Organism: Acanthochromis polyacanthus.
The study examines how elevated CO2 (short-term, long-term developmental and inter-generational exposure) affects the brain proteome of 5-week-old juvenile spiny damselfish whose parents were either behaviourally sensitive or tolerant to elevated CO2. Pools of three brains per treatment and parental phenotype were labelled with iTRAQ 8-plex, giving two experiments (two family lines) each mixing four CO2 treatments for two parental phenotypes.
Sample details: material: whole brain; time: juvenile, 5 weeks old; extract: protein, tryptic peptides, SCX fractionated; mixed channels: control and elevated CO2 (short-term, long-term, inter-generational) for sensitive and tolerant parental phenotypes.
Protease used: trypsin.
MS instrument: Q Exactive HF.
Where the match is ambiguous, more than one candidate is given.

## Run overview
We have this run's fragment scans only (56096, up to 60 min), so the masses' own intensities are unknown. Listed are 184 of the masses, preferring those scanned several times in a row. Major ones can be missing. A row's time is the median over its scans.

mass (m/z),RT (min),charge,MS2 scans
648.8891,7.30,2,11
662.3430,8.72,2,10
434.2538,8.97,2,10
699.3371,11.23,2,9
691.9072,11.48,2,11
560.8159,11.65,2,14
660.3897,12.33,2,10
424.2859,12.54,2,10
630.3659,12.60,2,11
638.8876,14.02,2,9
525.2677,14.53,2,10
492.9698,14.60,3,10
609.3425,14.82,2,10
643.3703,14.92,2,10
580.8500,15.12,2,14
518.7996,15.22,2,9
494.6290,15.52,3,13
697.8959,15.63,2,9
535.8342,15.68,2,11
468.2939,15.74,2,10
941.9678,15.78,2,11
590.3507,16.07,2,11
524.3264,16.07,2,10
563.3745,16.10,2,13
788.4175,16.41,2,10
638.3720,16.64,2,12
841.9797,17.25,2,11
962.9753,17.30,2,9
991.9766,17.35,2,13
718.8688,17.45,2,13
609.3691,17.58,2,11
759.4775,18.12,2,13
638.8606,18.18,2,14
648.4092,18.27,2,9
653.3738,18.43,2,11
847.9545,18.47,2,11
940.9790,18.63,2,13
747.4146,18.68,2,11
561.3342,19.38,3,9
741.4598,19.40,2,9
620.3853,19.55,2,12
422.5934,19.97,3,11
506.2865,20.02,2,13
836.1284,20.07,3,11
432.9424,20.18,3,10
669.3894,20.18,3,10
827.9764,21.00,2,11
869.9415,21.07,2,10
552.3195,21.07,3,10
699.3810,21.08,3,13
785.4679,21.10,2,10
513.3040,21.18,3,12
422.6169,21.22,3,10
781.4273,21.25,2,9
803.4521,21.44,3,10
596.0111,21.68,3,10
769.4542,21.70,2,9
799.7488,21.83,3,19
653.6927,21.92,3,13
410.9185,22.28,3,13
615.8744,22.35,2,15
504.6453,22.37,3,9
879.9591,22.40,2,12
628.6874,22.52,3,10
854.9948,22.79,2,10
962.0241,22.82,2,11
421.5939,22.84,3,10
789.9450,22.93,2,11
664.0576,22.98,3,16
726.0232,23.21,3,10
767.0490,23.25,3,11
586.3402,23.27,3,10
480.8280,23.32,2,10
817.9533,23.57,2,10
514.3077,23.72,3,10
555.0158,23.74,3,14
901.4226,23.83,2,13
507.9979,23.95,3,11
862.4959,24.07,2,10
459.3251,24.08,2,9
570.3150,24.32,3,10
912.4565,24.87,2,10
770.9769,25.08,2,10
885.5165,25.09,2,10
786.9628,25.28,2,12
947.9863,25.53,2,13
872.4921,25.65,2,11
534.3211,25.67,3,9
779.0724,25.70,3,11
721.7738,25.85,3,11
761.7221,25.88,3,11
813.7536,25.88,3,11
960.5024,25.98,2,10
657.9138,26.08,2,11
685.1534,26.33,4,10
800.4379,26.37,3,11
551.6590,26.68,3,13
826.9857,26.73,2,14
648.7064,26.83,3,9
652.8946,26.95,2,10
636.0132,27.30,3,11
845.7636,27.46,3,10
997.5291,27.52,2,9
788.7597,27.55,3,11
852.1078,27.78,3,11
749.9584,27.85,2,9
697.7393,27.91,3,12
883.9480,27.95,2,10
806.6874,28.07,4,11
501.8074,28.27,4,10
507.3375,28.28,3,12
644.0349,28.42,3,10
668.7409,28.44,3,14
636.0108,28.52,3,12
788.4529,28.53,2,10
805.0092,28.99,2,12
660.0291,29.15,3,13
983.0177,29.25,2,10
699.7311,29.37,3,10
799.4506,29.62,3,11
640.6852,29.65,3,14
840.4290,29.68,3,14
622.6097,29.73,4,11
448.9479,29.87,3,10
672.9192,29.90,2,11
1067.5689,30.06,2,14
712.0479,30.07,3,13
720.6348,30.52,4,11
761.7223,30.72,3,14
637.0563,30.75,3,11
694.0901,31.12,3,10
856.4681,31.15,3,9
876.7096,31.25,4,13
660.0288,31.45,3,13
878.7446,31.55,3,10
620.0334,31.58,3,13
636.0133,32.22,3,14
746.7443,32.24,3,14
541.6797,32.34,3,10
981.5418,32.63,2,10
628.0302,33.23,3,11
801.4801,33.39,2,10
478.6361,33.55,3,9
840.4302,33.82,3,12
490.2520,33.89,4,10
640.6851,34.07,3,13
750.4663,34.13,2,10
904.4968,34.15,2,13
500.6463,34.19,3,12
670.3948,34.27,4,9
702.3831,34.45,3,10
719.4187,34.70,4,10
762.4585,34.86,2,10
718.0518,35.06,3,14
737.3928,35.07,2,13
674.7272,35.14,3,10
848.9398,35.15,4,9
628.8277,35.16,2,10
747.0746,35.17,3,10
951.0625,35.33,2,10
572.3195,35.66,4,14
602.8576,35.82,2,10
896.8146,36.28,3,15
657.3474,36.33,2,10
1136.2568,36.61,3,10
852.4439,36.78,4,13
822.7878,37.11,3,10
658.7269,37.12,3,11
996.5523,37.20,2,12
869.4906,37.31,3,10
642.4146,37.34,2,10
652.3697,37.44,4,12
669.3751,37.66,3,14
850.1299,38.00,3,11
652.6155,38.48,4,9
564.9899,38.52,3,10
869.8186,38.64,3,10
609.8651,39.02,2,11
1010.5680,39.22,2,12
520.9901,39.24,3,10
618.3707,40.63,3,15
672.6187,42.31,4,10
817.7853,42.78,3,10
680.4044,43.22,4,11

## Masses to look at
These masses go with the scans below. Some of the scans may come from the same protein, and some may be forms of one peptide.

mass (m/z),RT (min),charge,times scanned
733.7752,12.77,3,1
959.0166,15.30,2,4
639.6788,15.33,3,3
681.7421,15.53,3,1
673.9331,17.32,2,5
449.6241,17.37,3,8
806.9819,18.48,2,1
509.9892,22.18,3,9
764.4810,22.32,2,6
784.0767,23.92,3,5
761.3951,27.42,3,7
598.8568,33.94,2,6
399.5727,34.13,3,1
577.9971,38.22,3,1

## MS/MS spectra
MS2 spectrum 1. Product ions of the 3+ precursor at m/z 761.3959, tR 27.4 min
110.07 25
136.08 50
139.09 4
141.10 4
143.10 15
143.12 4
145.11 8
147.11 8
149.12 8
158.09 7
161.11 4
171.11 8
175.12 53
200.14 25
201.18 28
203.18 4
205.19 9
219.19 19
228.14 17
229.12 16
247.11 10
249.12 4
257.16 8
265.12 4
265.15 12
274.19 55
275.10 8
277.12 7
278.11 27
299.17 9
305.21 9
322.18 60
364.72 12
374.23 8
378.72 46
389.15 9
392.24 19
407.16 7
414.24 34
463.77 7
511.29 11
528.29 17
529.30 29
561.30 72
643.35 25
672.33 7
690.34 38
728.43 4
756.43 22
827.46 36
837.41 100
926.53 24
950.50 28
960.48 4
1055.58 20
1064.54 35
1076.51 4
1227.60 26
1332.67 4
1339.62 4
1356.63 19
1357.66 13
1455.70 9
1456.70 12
Call: [iTRAQ8plex]-SHNLAVEYNIFEGTEVR (0.99)
Source protein: Dihydropyrimidinase-related protein 2 (A0A3Q1EW07)
Peak assignments: y7 837.41, y5 561.30, b3^2 322.18, y2 274.19, y1 175.12, Y immonium 136.08, b4^2 378.72, y6 690.34, b5 827.46, y9 1064.54, b5^2 414.24, b2 529.30, y8 950.50, int(YN) 278.11, y10 1227.60, b3 643.35, int(NL-28) 200.14, H immonium 110.07, b6 926.53, b4 756.43, b7 1055.58, y11 1356.63, b1 392.24, b7^2 528.29, int(NL) 228.14, int(VE) 229.12, b2^2 265.15, y12 iso1 1456.70, b2-18 511.29, y12 1455.70, int(EYN-18) 389.15, int(NLA) 299.17, int(AV) 171.11, y2-17 257.16, b6^2 463.77, int(FE) 277.12, y1-17 158.09, int(EYN) 407.16, y6-18 672.33, int(AV-28) 143.12, a4 728.43, b9 1332.67, int(FE-28) 249.12, y11-17 1339.62

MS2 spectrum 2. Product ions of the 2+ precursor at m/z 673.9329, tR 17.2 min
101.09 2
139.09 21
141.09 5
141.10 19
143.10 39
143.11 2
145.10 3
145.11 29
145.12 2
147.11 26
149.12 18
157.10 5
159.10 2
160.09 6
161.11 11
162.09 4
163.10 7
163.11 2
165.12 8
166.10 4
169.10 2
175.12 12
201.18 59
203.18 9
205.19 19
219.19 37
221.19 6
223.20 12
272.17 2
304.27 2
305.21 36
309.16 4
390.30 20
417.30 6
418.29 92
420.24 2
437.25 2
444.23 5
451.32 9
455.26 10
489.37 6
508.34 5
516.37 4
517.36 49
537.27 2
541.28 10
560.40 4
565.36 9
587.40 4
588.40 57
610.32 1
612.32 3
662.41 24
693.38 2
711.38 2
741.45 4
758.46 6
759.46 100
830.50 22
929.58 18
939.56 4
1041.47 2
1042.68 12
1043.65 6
Call: [iTRAQ8plex]-IVAPPGGK[iTRAQ8plex] (0.99)
Source protein: Dihydropyrimidinase-related protein 2 (A0A3Q1EW07)
Peak assignments: y5 759.46, b1 418.29, b3 588.40, b2 517.36, intact tag 305.21, y4 662.41, y6 830.50, a1 390.30, int(AP-28) 141.10, y7 929.58, y3 565.36, y1 451.32, a2 489.37, y2 508.34, a3 560.40, int(PPGG) 309.16, int(AP) 169.10

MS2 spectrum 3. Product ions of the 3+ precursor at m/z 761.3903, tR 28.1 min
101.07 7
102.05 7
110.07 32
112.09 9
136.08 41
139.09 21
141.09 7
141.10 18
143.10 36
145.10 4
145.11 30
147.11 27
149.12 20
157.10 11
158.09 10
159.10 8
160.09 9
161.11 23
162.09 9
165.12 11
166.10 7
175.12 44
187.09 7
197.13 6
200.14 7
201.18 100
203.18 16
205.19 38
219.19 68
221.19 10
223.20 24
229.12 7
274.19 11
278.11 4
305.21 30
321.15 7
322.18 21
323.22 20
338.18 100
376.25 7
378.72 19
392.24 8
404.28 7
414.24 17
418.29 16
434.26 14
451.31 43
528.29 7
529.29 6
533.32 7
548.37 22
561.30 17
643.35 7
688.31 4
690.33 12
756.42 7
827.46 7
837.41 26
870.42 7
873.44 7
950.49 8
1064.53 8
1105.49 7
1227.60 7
Same precursor as scan 1. Recurring here: that scan's y1, y2, y5, y6, y7, y8, y9 and y10.
Call: [iTRAQ8plex]-SHNLAVEYNIFEGTEVR (0.90)
Source protein: Dihydropyrimidinase-related protein 2 (A0A3Q1EW07)
Peak assignments: y1 175.12, Y immonium 136.08, H immonium 110.07, intact tag 305.21, y7 837.41, b3^2 322.18, b4^2 378.72, y5 561.30, b5^2 414.24, y6 690.33, y2 274.19, y1-17 158.09, R-17 immonium 112.09, y9 1064.53, y8 950.49, b1 392.24, b7^2 528.29, b5 827.46, E immonium 102.05, b4 756.42, y10 1227.60, b3 643.35

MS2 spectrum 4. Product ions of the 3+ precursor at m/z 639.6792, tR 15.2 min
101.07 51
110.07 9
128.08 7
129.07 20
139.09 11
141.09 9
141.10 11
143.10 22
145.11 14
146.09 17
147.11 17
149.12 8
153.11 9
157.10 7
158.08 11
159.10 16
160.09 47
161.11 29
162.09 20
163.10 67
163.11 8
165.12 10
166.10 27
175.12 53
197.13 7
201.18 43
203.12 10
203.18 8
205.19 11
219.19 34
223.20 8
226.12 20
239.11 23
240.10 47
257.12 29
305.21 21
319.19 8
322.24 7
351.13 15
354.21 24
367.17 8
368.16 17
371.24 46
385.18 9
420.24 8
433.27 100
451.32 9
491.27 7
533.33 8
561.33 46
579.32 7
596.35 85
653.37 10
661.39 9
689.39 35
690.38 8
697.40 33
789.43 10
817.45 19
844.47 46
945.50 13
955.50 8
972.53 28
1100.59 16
Call: [iTRAQ8plex]-QQQQQQFTPQPVR (0.99)
Source protein: Dihydropyrimidinase-related protein 2 (A0A3Q1EW07)
Peak assignments: b1 433.27, y5 596.35, y1 175.12, Q immonium 101.07, b2 561.33, y7 844.47, y3 371.24, b3 689.39, y6 697.40, int(QQ) 257.12, y8 972.53, y3-17 354.21, intact tag 305.21, int(PQ) 226.12, b4 817.45, y9 1100.59, b5 945.50, a3 661.39, int(QQQ) 385.18, a2 533.33, y8-17 955.50, int(PV) 197.13, y5-17 579.32

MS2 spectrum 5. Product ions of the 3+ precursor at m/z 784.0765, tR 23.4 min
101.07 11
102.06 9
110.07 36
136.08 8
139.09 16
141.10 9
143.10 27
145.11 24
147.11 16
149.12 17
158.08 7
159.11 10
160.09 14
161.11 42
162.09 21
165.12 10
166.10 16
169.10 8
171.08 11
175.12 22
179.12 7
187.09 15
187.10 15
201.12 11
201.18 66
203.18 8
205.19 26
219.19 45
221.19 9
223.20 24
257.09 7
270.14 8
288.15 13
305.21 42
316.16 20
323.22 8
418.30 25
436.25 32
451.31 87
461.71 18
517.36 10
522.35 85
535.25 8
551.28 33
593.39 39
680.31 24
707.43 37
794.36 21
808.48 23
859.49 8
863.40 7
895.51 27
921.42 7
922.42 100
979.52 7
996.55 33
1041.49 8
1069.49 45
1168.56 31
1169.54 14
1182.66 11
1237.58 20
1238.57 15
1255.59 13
Call: [iTRAQ8plex]-MDENQFVSVTSTNAAK[iTRAQ8plex] (0.99)
Source protein: Dihydropyrimidinase-related protein 2 (A0A3Q1EW07)
Peak assignments: b5 922.42, y1 451.31, y2 522.35, b6 1069.49, intact tag 305.21, y3 593.39, y4 707.43, b2 551.28, y7 996.55, b1 436.25, b7 1168.56, y6 895.51, b3 680.31, y5 808.48, b4 794.36, b8-18 1237.58, int(VS) 187.10, b8-17 1238.57, int(SVT) 288.15, b8 1255.59, y9 1182.66, int(VT) 201.12, Q immonium 101.07, int(VS-28) 159.11, E immonium 102.06, a6 1041.49, int(SVT-18) 270.14, int(VS-18) 169.10, y7-17 979.52

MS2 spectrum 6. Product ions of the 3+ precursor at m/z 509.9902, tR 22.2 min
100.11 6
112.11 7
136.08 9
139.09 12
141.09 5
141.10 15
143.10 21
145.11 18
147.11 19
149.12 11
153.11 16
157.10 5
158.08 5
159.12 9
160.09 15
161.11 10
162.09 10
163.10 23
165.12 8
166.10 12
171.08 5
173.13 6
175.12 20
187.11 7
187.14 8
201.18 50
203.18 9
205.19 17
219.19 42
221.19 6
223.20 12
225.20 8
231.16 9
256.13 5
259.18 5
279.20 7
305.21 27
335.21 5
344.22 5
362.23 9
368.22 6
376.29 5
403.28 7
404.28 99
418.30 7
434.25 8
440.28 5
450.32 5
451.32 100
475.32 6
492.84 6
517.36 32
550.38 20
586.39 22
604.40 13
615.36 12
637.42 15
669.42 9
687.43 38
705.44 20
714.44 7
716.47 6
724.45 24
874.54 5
Call: [iTRAQ8plex]-VISTVSSVK[iTRAQ8plex] (0.99)
Source protein: Dihydropyrimidinase-related protein 2 (A0A3Q1EW07)
Peak assignments: y1 451.32, b1 404.28, b4-18 687.43, b2 517.36, intact tag 305.21, y4 724.45, b3-18 586.39, b4 705.44, y2 550.38, y3 637.42, b3 604.40

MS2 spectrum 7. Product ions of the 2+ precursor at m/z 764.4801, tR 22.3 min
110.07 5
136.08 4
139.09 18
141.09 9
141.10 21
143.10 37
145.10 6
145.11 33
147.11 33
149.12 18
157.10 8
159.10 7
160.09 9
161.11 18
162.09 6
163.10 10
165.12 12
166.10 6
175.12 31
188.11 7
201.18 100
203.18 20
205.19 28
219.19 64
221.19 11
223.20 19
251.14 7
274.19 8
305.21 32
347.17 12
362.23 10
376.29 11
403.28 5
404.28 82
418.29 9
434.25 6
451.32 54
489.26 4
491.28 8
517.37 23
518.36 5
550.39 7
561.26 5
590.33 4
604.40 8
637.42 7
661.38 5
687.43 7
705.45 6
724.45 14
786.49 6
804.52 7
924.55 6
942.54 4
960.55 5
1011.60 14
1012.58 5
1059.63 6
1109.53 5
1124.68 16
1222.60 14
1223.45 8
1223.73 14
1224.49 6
The same neutral mass as scan 6, at another charge and at about the same time. The peaks in common include scan 6's b1, b2, b3, b4, y1, y2, y3 and y4.
Call: [iTRAQ8plex]-VISTVSSVK[iTRAQ8plex] (0.99)
Source protein: Dihydropyrimidinase-related protein 2 (A0A3Q1EW07)
Peak assignments: b1 404.28, y1 451.32, intact tag 305.21, b2 517.37, y8 1124.68, y4 724.45, y7 1011.60, a1 376.29, b3 604.40, y3 637.42, y2 550.39, b5 804.52, b4-18 687.43, b8-18 1059.63, b4 705.45, y6 924.55, b5-18 786.49, b7-18 960.55

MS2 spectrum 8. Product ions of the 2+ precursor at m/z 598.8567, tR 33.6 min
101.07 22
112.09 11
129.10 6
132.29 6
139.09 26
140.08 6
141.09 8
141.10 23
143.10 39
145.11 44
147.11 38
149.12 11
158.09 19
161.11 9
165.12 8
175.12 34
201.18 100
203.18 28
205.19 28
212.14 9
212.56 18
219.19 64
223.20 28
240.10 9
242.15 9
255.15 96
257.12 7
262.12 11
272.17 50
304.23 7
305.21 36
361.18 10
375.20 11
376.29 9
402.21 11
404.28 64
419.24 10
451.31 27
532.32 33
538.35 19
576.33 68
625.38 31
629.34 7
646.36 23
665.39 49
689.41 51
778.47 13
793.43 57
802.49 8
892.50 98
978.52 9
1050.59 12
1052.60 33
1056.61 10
Call: [iTRAQ8plex]-VFNLFPR (0.99)
Source protein: Dihydropyrimidinase-related protein 2 (A0A3Q1EW07)
Peak assignments: y2-17 255.15, b1 404.28, y6 793.43, y2 272.17, b3 665.39, intact tag 305.21, y1 175.12, y4 532.32, y5 646.36, y1-17 158.09, b4 778.47, int(FNL) 375.20, R-17 immonium 112.09, y3-17 402.21, y3 419.24, a1 376.29, y5-17 629.34
Probably co-isolated: [iTRAQ8plex]-AAEILQQLSSK[iTRAQ8plex] (3+), giving y1 451.31, y2 538.35, b3 576.33, y3 625.38, b4 689.41, b5 802.49

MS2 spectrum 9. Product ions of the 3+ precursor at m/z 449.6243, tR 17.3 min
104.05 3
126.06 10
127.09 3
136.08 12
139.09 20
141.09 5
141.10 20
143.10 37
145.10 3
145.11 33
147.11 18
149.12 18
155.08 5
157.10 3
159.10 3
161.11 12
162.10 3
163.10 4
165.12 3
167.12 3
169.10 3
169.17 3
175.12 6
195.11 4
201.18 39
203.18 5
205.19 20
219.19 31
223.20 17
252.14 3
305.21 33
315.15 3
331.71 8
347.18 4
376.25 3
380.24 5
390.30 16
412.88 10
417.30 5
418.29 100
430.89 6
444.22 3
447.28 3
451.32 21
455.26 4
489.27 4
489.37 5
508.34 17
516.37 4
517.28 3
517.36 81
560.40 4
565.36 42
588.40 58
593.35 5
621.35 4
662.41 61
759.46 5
Same neutral mass as scan 2, at another charge and at about the same time. Shared peaks include that scan's b1, b2, b3, y1, y2, y3, y4 and y5.
Call: [iTRAQ8plex]-IVAPPGGK[iTRAQ8plex] (0.99)
Source protein: Dihydropyrimidinase-related protein 2 (A0A3Q1EW07)
Peak assignments: b1 418.29, b2 517.36, y4 662.41, b3 588.40, y3 565.36, intact tag 305.21, y1 451.32, y2 508.34, a1 390.30, y4^2 331.71, int(PG) 155.08, y5^2 380.24, a2 489.37, y5 759.46, a3 560.40, int(PP) 195.11, int(PP-28) 167.12, int(PG-28) 127.09, int(PPG) 252.14, int(AP) 169.10

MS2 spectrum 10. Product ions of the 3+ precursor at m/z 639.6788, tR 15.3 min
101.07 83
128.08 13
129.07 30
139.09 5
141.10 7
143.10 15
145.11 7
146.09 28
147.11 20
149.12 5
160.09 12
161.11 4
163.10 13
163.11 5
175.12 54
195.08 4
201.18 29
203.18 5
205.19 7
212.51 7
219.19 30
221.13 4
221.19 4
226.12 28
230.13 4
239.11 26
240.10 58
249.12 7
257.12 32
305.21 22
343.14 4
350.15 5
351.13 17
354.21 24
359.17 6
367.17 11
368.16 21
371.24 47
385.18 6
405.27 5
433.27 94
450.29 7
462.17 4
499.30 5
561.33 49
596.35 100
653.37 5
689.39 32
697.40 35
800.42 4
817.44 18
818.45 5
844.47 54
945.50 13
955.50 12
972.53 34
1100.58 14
Same precursor as scan 4 and at about the same time. Recurring here: scan 4's b5, y1, y3, y5, y6, y7, y8 and y9.
Call: [iTRAQ8plex]-QQQQQQFTPQPVR (0.99)
Source protein: Dihydropyrimidinase-related protein 2 (A0A3Q1EW07)
Peak assignments: y5 596.35, b1 433.27, Q immonium 101.07, y1 175.12, y7 844.47, b2 561.33, y3 371.24, y6 697.40, y8 972.53, int(QQ) 257.12, b3 689.39, int(PQ) 226.12, y3-17 354.21, b4 817.44, y9 1100.58, b5 945.50, y8-17 955.50, int(FT) 249.12, int(QQQ) 385.18, a1 405.27, y4 499.30, int(FT-28) 221.13, b4-17 800.42

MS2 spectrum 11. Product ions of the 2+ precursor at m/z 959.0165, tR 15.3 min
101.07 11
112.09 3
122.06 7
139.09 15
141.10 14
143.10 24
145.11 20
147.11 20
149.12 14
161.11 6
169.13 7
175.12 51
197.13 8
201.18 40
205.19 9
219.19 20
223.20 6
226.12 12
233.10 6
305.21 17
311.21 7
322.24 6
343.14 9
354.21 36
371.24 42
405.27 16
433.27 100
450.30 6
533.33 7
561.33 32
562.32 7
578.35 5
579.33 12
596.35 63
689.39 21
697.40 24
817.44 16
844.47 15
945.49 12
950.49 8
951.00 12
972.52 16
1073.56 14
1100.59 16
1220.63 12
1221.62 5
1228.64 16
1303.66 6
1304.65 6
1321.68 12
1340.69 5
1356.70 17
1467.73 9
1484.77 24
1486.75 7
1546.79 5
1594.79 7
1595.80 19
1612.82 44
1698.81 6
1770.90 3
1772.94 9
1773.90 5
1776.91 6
Same neutral mass as scan 4, in a different charge state and at about the same time. Shared peaks include scan 4's b4, y1, y3, y5, y6, y7, y8 and y9.
Call: [iTRAQ8plex]-QQQQQQFTPQPVR (0.99)
Source protein: Dihydropyrimidinase-related protein 2 (A0A3Q1EW07)
Peak assignments: b1 433.27, y5 596.35, y1 175.12, y3 371.24, y3-17 354.21, b2 561.33, y6 697.40, y12 1484.77, b3 689.39, y11 1356.70, intact tag 305.21, a1 405.27, y10 1228.64, b4 817.44, y8 972.52, y9 1100.59, y7 844.47, b6 1073.56, b8 1321.68, b7 1220.63, prec-17^2 iso1 951.00, y5-17 579.33, int(PQ) 226.12, Q immonium 101.07, y12-17 1467.73, prec-17^2 950.49, int(PV) 197.13, int(PV-28) 169.13, a2 533.33, b8-17 1304.65, b8-18 1303.66, b10 1546.79, R-17 immonium 112.09

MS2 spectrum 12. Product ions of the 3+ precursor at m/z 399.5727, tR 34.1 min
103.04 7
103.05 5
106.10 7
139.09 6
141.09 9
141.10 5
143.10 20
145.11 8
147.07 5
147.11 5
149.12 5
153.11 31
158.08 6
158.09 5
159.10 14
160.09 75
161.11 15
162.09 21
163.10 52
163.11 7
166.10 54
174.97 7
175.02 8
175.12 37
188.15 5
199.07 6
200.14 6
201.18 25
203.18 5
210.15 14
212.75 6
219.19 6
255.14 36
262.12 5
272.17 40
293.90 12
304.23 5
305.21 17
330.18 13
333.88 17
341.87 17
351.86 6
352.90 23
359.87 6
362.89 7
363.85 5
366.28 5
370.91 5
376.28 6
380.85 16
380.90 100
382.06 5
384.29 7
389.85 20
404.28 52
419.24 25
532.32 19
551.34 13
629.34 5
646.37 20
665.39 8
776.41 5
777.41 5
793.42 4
Same neutral mass as scan 8, at another charge and at about the same time. The peaks in common include scan 8's b1, b3, y1, y2, y3, y4 and y5.
Call: [iTRAQ8plex]-VFNLFPR (0.99)
Source protein: Dihydropyrimidinase-related protein 2 (A0A3Q1EW07)
Peak assignments: b1 404.28, y2 272.17, y1 175.12, y2-17 255.14, y3 419.24, y5 646.37, y4 532.32, intact tag 305.21, b2 551.34, b3 665.39, a1 376.28, y1-17 158.09, y5-17 629.34, y6-17 776.41

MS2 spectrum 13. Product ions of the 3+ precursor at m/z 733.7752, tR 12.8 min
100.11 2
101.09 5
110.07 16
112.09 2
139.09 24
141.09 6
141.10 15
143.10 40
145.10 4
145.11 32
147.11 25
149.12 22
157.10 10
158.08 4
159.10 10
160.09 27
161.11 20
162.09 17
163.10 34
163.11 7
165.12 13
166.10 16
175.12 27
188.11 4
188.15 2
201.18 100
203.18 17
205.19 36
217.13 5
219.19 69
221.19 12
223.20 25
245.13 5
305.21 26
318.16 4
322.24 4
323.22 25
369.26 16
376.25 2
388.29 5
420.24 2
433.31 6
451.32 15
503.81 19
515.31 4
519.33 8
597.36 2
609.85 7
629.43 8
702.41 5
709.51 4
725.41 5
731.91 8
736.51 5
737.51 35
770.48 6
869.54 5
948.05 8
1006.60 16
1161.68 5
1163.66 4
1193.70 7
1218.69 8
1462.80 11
Call: [iTRAQ8plex]-K[iTRAQ8plex]PFPDHVYK[iTRAQ8plex]R (0.99)
Source protein: Dihydropyrimidinase-related protein 2 (A0A3Q1EW07)
Peak assignments: b1 737.51, y1 175.12, intact tag 305.21, y5^2 503.81, b1^2 369.26, H immonium 110.07, y5 1006.60, y9 1462.80, y7 1218.69, y9^2 731.91, y7^2 609.85, b5 1193.70, y3 770.48, y4 869.54, a1 709.51, b5^2 597.36, R-17 immonium 112.09

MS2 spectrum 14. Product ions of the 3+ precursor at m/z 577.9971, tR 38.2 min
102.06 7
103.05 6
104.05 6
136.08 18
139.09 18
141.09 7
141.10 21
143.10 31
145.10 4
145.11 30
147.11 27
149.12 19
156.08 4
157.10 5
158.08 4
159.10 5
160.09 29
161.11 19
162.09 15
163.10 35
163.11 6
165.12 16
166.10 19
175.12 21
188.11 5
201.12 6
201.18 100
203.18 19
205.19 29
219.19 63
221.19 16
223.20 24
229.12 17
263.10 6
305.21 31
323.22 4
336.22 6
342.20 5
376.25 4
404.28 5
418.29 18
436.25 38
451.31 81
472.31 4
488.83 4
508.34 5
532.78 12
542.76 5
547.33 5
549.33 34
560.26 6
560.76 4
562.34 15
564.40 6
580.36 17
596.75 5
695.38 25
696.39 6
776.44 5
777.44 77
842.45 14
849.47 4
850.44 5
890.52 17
Call: [iTRAQ8plex]-MLLDIFDEK[iTRAQ8plex] (0.99)
Source protein: Cyclin Y (A0A3Q1FUX4)
Peak assignments: y1 451.31, b4 777.44, b1 436.25, b2 549.33, intact tag 305.21, y3 695.38, b5 890.52, y2 580.36, y2-18 562.34, y4 842.45, E immonium 102.06, M immonium 104.05

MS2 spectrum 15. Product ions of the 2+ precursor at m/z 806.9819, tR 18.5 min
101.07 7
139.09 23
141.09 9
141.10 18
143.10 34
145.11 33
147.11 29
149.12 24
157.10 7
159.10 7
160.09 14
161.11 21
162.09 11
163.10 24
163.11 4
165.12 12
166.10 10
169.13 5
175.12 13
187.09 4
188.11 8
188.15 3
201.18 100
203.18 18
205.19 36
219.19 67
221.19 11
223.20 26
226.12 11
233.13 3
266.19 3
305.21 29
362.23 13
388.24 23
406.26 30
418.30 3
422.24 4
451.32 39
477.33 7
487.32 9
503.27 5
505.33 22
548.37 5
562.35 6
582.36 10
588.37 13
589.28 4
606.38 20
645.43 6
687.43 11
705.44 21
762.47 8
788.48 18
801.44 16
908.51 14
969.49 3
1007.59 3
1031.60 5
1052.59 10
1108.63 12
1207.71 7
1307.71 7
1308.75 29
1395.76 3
Call: [iTRAQ8plex]-TVTVTPQMK[iTRAQ8plex] (0.99)
Source protein: Lysosomal-associated membrane protein 2 (A0A3Q1GKA5)
Peak assignments: y1 451.32, b1 406.26, intact tag 305.21, b2 505.33, b4 705.44, b3 606.38, b5-18 788.48, y5 908.51, b3-18 588.37, y7 1108.63, b4-18 687.43, y2 582.36, b2-18 487.32, Q immonium 101.07, a2 477.33, b7 1031.60, y6 1007.59

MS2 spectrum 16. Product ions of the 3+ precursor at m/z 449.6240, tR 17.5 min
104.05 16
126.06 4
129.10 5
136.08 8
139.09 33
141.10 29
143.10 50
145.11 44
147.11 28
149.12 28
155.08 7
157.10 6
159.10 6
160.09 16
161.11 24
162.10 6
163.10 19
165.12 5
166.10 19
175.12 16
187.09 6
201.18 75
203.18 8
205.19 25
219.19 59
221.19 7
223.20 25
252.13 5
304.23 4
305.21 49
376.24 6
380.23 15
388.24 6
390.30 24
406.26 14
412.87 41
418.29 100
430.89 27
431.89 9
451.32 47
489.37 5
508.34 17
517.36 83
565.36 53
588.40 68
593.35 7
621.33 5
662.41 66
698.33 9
The same precursor as scan 9 and at about the same time. Recurring here: scan 9's b1, b2, b3, y1, y2, y3, y4 and y5^2.
Call: [iTRAQ8plex]-IVAPPGGK[iTRAQ8plex] (0.99)
Source protein: Dihydropyrimidinase-related protein 2 (A0A3Q1EW07)
Peak assignments: b1 418.29, b2 517.36, b3 588.40, y4 662.41, y3 565.36, intact tag 305.21, y1 451.32, a1 390.30, y2 508.34, y5^2 380.23, int(PPG) 252.13, a2 489.37

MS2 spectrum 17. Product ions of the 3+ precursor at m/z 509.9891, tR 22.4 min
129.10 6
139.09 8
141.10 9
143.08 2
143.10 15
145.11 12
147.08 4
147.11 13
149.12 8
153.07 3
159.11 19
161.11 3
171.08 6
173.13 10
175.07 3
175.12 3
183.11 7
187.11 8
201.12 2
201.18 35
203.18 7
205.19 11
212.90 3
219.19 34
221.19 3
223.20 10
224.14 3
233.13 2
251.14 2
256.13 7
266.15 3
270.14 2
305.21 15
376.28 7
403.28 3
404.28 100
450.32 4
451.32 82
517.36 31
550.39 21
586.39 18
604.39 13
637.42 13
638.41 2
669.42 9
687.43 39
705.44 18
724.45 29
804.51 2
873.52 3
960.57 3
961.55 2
The same neutral mass as scan 7, at another charge and at about the same time. Recurring here: scan 7's b2, b3, b4, b5, y1, y2, y3 and y4.
Call: [iTRAQ8plex]-VISTVSSVK[iTRAQ8plex] (0.99)
Source protein: Dihydropyrimidinase-related protein 2 (A0A3Q1EW07)
Peak assignments: b1 404.28, y1 451.32, b4-18 687.43, b2 517.36, y4 724.45, y2 550.39, int(VS-28) 159.11, b4 705.44, b3-18 586.39, intact tag 305.21, y3 637.42, b3 604.39, int(IS-28) 173.13, int(VS) 187.11, a1 376.28, int(IS-18) 183.11, int(SS-28) 147.08, int(SS) 175.07, b7-18 960.57, b5 804.51, int(IS) 201.12

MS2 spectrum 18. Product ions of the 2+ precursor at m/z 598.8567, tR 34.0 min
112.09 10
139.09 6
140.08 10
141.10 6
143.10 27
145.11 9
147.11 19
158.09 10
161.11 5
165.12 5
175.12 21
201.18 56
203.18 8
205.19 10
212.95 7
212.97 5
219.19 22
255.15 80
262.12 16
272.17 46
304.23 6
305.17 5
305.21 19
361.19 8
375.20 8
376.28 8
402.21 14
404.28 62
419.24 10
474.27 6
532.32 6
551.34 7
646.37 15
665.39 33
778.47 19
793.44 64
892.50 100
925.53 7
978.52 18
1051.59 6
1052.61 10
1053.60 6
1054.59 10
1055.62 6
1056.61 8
The same precursor as scan 8 and at about the same time. The peaks in common include scan 8's b3, b4, y1, y2, y3, y4, y5 and y6.
Call: [iTRAQ8plex]-VFNLFPR (0.99)
Source protein: Dihydropyrimidinase-related protein 2 (A0A3Q1EW07)
Peak assignments: y2-17 255.15, y6 793.44, b1 404.28, y2 272.17, b3 665.39, y1 175.12, b4 778.47, int(FN) 262.12, y5 646.37, y3-17 402.21, y1-17 158.09, y3 419.24, R-17 immonium 112.09, int(FNL) 375.20, a1 376.28, b5 925.53, b2 551.34, y4 532.32

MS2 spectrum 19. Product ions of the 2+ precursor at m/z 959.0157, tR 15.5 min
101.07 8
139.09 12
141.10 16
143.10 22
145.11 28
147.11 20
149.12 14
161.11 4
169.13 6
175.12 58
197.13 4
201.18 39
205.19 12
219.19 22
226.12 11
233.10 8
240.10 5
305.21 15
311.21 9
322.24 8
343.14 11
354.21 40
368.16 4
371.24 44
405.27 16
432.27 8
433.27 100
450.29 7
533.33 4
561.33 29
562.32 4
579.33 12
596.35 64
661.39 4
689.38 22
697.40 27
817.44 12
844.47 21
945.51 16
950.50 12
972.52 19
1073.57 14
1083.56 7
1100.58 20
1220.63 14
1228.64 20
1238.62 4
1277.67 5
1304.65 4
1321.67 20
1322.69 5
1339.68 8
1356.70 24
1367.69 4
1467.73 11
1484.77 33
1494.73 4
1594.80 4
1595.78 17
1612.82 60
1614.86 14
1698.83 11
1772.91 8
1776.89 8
The same neutral mass as scan 4, at another charge and at about the same time. Shared peaks include that scan's b5, y1, y3, y5, y6, y7, y8 and y9.
Call: [iTRAQ8plex]-QQQQQQFTPQPVR (0.99)
Source protein: Dihydropyrimidinase-related protein 2 (A0A3Q1EW07)
Peak assignments: b1 433.27, y5 596.35, y1 175.12, y3 371.24, y3-17 354.21, y12 1484.77, b2 561.33, y6 697.40, y11 1356.70, b3 689.38, y7 844.47, y9 1100.58, b8 1321.67, y10 1228.64, y8 972.52, a1 405.27, b5 945.51, intact tag 305.21, b7 1220.63, b6 1073.57, b4 817.44, y5-17 579.33, prec-17^2 950.50, y12-17 1467.73, int(PQ) 226.12, Q immonium 101.07, y11-17 1339.68, y9-17 1083.56, int(PV-28) 169.13, int(PV) 197.13, a2 533.33, a3 661.39, b8-17 1304.65

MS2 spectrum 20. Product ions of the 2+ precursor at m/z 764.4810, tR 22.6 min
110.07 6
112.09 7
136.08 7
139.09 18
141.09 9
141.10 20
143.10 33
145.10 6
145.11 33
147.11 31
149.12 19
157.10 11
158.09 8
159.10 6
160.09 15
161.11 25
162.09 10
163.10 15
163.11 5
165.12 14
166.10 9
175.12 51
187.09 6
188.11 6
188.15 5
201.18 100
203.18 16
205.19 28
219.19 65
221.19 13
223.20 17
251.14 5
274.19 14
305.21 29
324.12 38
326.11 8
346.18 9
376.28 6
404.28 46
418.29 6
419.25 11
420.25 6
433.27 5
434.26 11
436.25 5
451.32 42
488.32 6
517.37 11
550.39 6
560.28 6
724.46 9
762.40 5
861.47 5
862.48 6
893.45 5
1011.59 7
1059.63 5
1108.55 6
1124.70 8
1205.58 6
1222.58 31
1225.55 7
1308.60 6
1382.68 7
Same neutral mass as scan 6, in a different charge state and at about the same time. The peaks in common include scan 6's b1, b2, y1, y2 and y4.
Call: [iTRAQ8plex]-VISTVSSVK[iTRAQ8plex] (0.90)
Source protein: Dihydropyrimidinase-related protein 2 (A0A3Q1EW07)
Peak assignments: b1 404.28, y1 451.32, intact tag 305.21, b2 517.37, y4 724.46, y8 1124.70, y7 1011.59, a1 376.28, y2 550.39, b8-18 1059.63

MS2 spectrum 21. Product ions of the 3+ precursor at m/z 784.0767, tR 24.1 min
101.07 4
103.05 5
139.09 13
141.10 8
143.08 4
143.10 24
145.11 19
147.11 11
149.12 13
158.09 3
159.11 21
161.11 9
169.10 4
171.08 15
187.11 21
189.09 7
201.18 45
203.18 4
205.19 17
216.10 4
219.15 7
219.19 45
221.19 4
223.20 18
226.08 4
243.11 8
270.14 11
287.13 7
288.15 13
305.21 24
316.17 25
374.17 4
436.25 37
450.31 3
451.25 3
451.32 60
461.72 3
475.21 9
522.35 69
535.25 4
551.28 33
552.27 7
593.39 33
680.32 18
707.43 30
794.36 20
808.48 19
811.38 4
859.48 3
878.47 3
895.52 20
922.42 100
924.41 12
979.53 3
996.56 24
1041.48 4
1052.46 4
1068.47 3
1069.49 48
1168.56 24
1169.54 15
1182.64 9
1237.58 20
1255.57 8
The same precursor as scan 5. The peaks in common include scan 5's y1, y2, y3, y4, y5, y6, y7 and y9.
Call: [iTRAQ8plex]-MDENQFVSVTSTNAAK[iTRAQ8plex] (0.99)
Source protein: Dihydropyrimidinase-related protein 2 (A0A3Q1EW07)
Peak assignments: b5 922.42, y2 522.35, y1 451.32, b6 1069.49, b1 436.25, b2 551.28, y3 593.39, y4 707.43, b7 1168.56, intact tag 305.21, y7 996.56, int(VS) 187.11, int(VS-28) 159.11, b8-18 1237.58, b4 794.36, y6 895.52, y5 808.48, b3 680.32, int(TS-18) 171.08, int(SVT) 288.15, int(SVT-18) 270.14, y9 1182.64, int(NQ) 243.11, int(TS) 189.09, int(TNA) 287.13, int(TN) 216.10, int(AA) 143.08, int(VS-18) 169.10, Q immonium 101.07, int(STNA) 374.17, b6-17 1052.46, y7-17 979.53

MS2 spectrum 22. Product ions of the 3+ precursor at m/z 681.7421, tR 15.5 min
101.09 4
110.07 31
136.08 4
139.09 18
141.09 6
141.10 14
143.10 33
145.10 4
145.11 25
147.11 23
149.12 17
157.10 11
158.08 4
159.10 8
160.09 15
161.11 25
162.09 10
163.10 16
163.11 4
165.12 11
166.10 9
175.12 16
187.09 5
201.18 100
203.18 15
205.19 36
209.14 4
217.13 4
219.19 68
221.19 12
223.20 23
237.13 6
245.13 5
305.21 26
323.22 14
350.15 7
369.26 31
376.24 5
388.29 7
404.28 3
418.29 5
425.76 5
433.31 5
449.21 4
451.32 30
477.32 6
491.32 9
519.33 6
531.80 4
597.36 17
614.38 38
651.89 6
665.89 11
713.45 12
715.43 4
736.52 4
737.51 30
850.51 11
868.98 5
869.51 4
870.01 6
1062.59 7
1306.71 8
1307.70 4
Against scan 13, the neutral mass is about 156.10 Da lighter. The peaks in common include that scan's b1, b1^2 and b5^2. Shifted by that mass, divided by the ion's charge: scan 13's y3 to 614.38 (y2 here), y4 to 713.45 (y3 here), y5 to 850.51 (y4 here), y5^2 to 425.76 (y4^2 here), y7 to 1062.59 (y6 here).
Call: [iTRAQ8plex]-K[iTRAQ8plex]PFPDHVYK[iTRAQ8plex] (0.99)
Source protein: Dihydropyrimidinase-related protein 2 (A0A3Q1EW07)
Peak assignments: y2 614.38, H immonium 110.07, b1^2 369.26, b1 737.51, y1 451.32, intact tag 305.21, b5^2 597.36, y3 713.45, b6^2 665.89, y4 850.51, b3^2 491.32, y8 1306.71, int(PDH) 350.15, y6 1062.59, y4^2 425.76, Y immonium 136.08, y6^2 531.80, int(PDHV) 449.21, b7^2 715.43

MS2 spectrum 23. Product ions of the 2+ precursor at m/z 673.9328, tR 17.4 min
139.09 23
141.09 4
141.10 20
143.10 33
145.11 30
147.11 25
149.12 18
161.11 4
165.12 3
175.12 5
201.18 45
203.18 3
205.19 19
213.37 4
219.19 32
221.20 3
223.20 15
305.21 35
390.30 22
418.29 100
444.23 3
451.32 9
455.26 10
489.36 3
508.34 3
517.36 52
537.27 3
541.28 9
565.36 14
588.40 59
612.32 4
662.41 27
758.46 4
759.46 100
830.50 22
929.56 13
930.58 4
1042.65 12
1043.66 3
Same neutral mass as scan 9, at another charge and at about the same time. Recurring here: that scan's b1, b2, b3, y1, y2, y3, y4 and y5.
Call: [iTRAQ8plex]-IVAPPGGK[iTRAQ8plex] (0.99)
Source protein: Dihydropyrimidinase-related protein 2 (A0A3Q1EW07)
Peak assignments: b1 418.29, y5 759.46, b3 588.40, b2 517.36, intact tag 305.21, y4 662.41, a1 390.30, y6 830.50, y3 565.36, y7 929.56, y1 451.32, y2 508.34, a2 489.36

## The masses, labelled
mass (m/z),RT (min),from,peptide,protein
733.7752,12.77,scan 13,[iTRAQ8plex]-K[iTRAQ8plex]PFPDHVYK[iTRAQ8plex]R,Dihydropyrimidinase-related protein 2 (A0A3Q1EW07)
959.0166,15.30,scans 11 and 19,[iTRAQ8plex]-QQQQQQFTPQPVR,Dihydropyrimidinase-related protein 2 (A0A3Q1EW07)
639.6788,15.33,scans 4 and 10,[iTRAQ8plex]-QQQQQQFTPQPVR,Dihydropyrimidinase-related protein 2 (A0A3Q1EW07)
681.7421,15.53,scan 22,[iTRAQ8plex]-K[iTRAQ8plex]PFPDHVYK[iTRAQ8plex],Dihydropyrimidinase-related protein 2 (A0A3Q1EW07)
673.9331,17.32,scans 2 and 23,[iTRAQ8plex]-IVAPPGGK[iTRAQ8plex],Dihydropyrimidinase-related protein 2 (A0A3Q1EW07)
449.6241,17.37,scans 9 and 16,[iTRAQ8plex]-IVAPPGGK[iTRAQ8plex],Dihydropyrimidinase-related protein 2 (A0A3Q1EW07)
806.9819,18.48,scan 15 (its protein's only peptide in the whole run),[iTRAQ8plex]-TVTVTPQMK[iTRAQ8plex],Lysosomal-associated membrane protein 2 (A0A3Q1GKA5) (rests on one peptide)
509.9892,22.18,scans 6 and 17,[iTRAQ8plex]-VISTVSSVK[iTRAQ8plex],Dihydropyrimidinase-related protein 2 (A0A3Q1EW07)
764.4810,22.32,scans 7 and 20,[iTRAQ8plex]-VISTVSSVK[iTRAQ8plex],Dihydropyrimidinase-related protein 2 (A0A3Q1EW07)
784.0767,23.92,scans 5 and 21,[iTRAQ8plex]-MDENQFVSVTSTNAAK[iTRAQ8plex],Dihydropyrimidinase-related protein 2 (A0A3Q1EW07)
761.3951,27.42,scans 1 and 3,[iTRAQ8plex]-SHNLAVEYNIFEGTEVR,Dihydropyrimidinase-related protein 2 (A0A3Q1EW07)
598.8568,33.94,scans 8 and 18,[iTRAQ8plex]-VFNLFPR,Dihydropyrimidinase-related protein 2 (A0A3Q1EW07)
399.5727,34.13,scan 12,[iTRAQ8plex]-VFNLFPR,Dihydropyrimidinase-related protein 2 (A0A3Q1EW07)
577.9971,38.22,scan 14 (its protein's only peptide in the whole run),[iTRAQ8plex]-MLLDIFDEK[iTRAQ8plex],Cyclin Y (A0A3Q1FUX4) (rests on one peptide)

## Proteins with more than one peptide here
- Scans 1, 2, 3, 4, 5, 6, 7, 8, 9, 10, 11, 12, 13, 16, 17, 18, 19, 20, 21, 22 and 23: 8 peptides of Dihydropyrimidinase-related protein 2 (A0A3Q1EW07). These scans cover residues 376-398, 425-441, 473-482, 513-521, 527-539 and 565-572 of its 579 residues.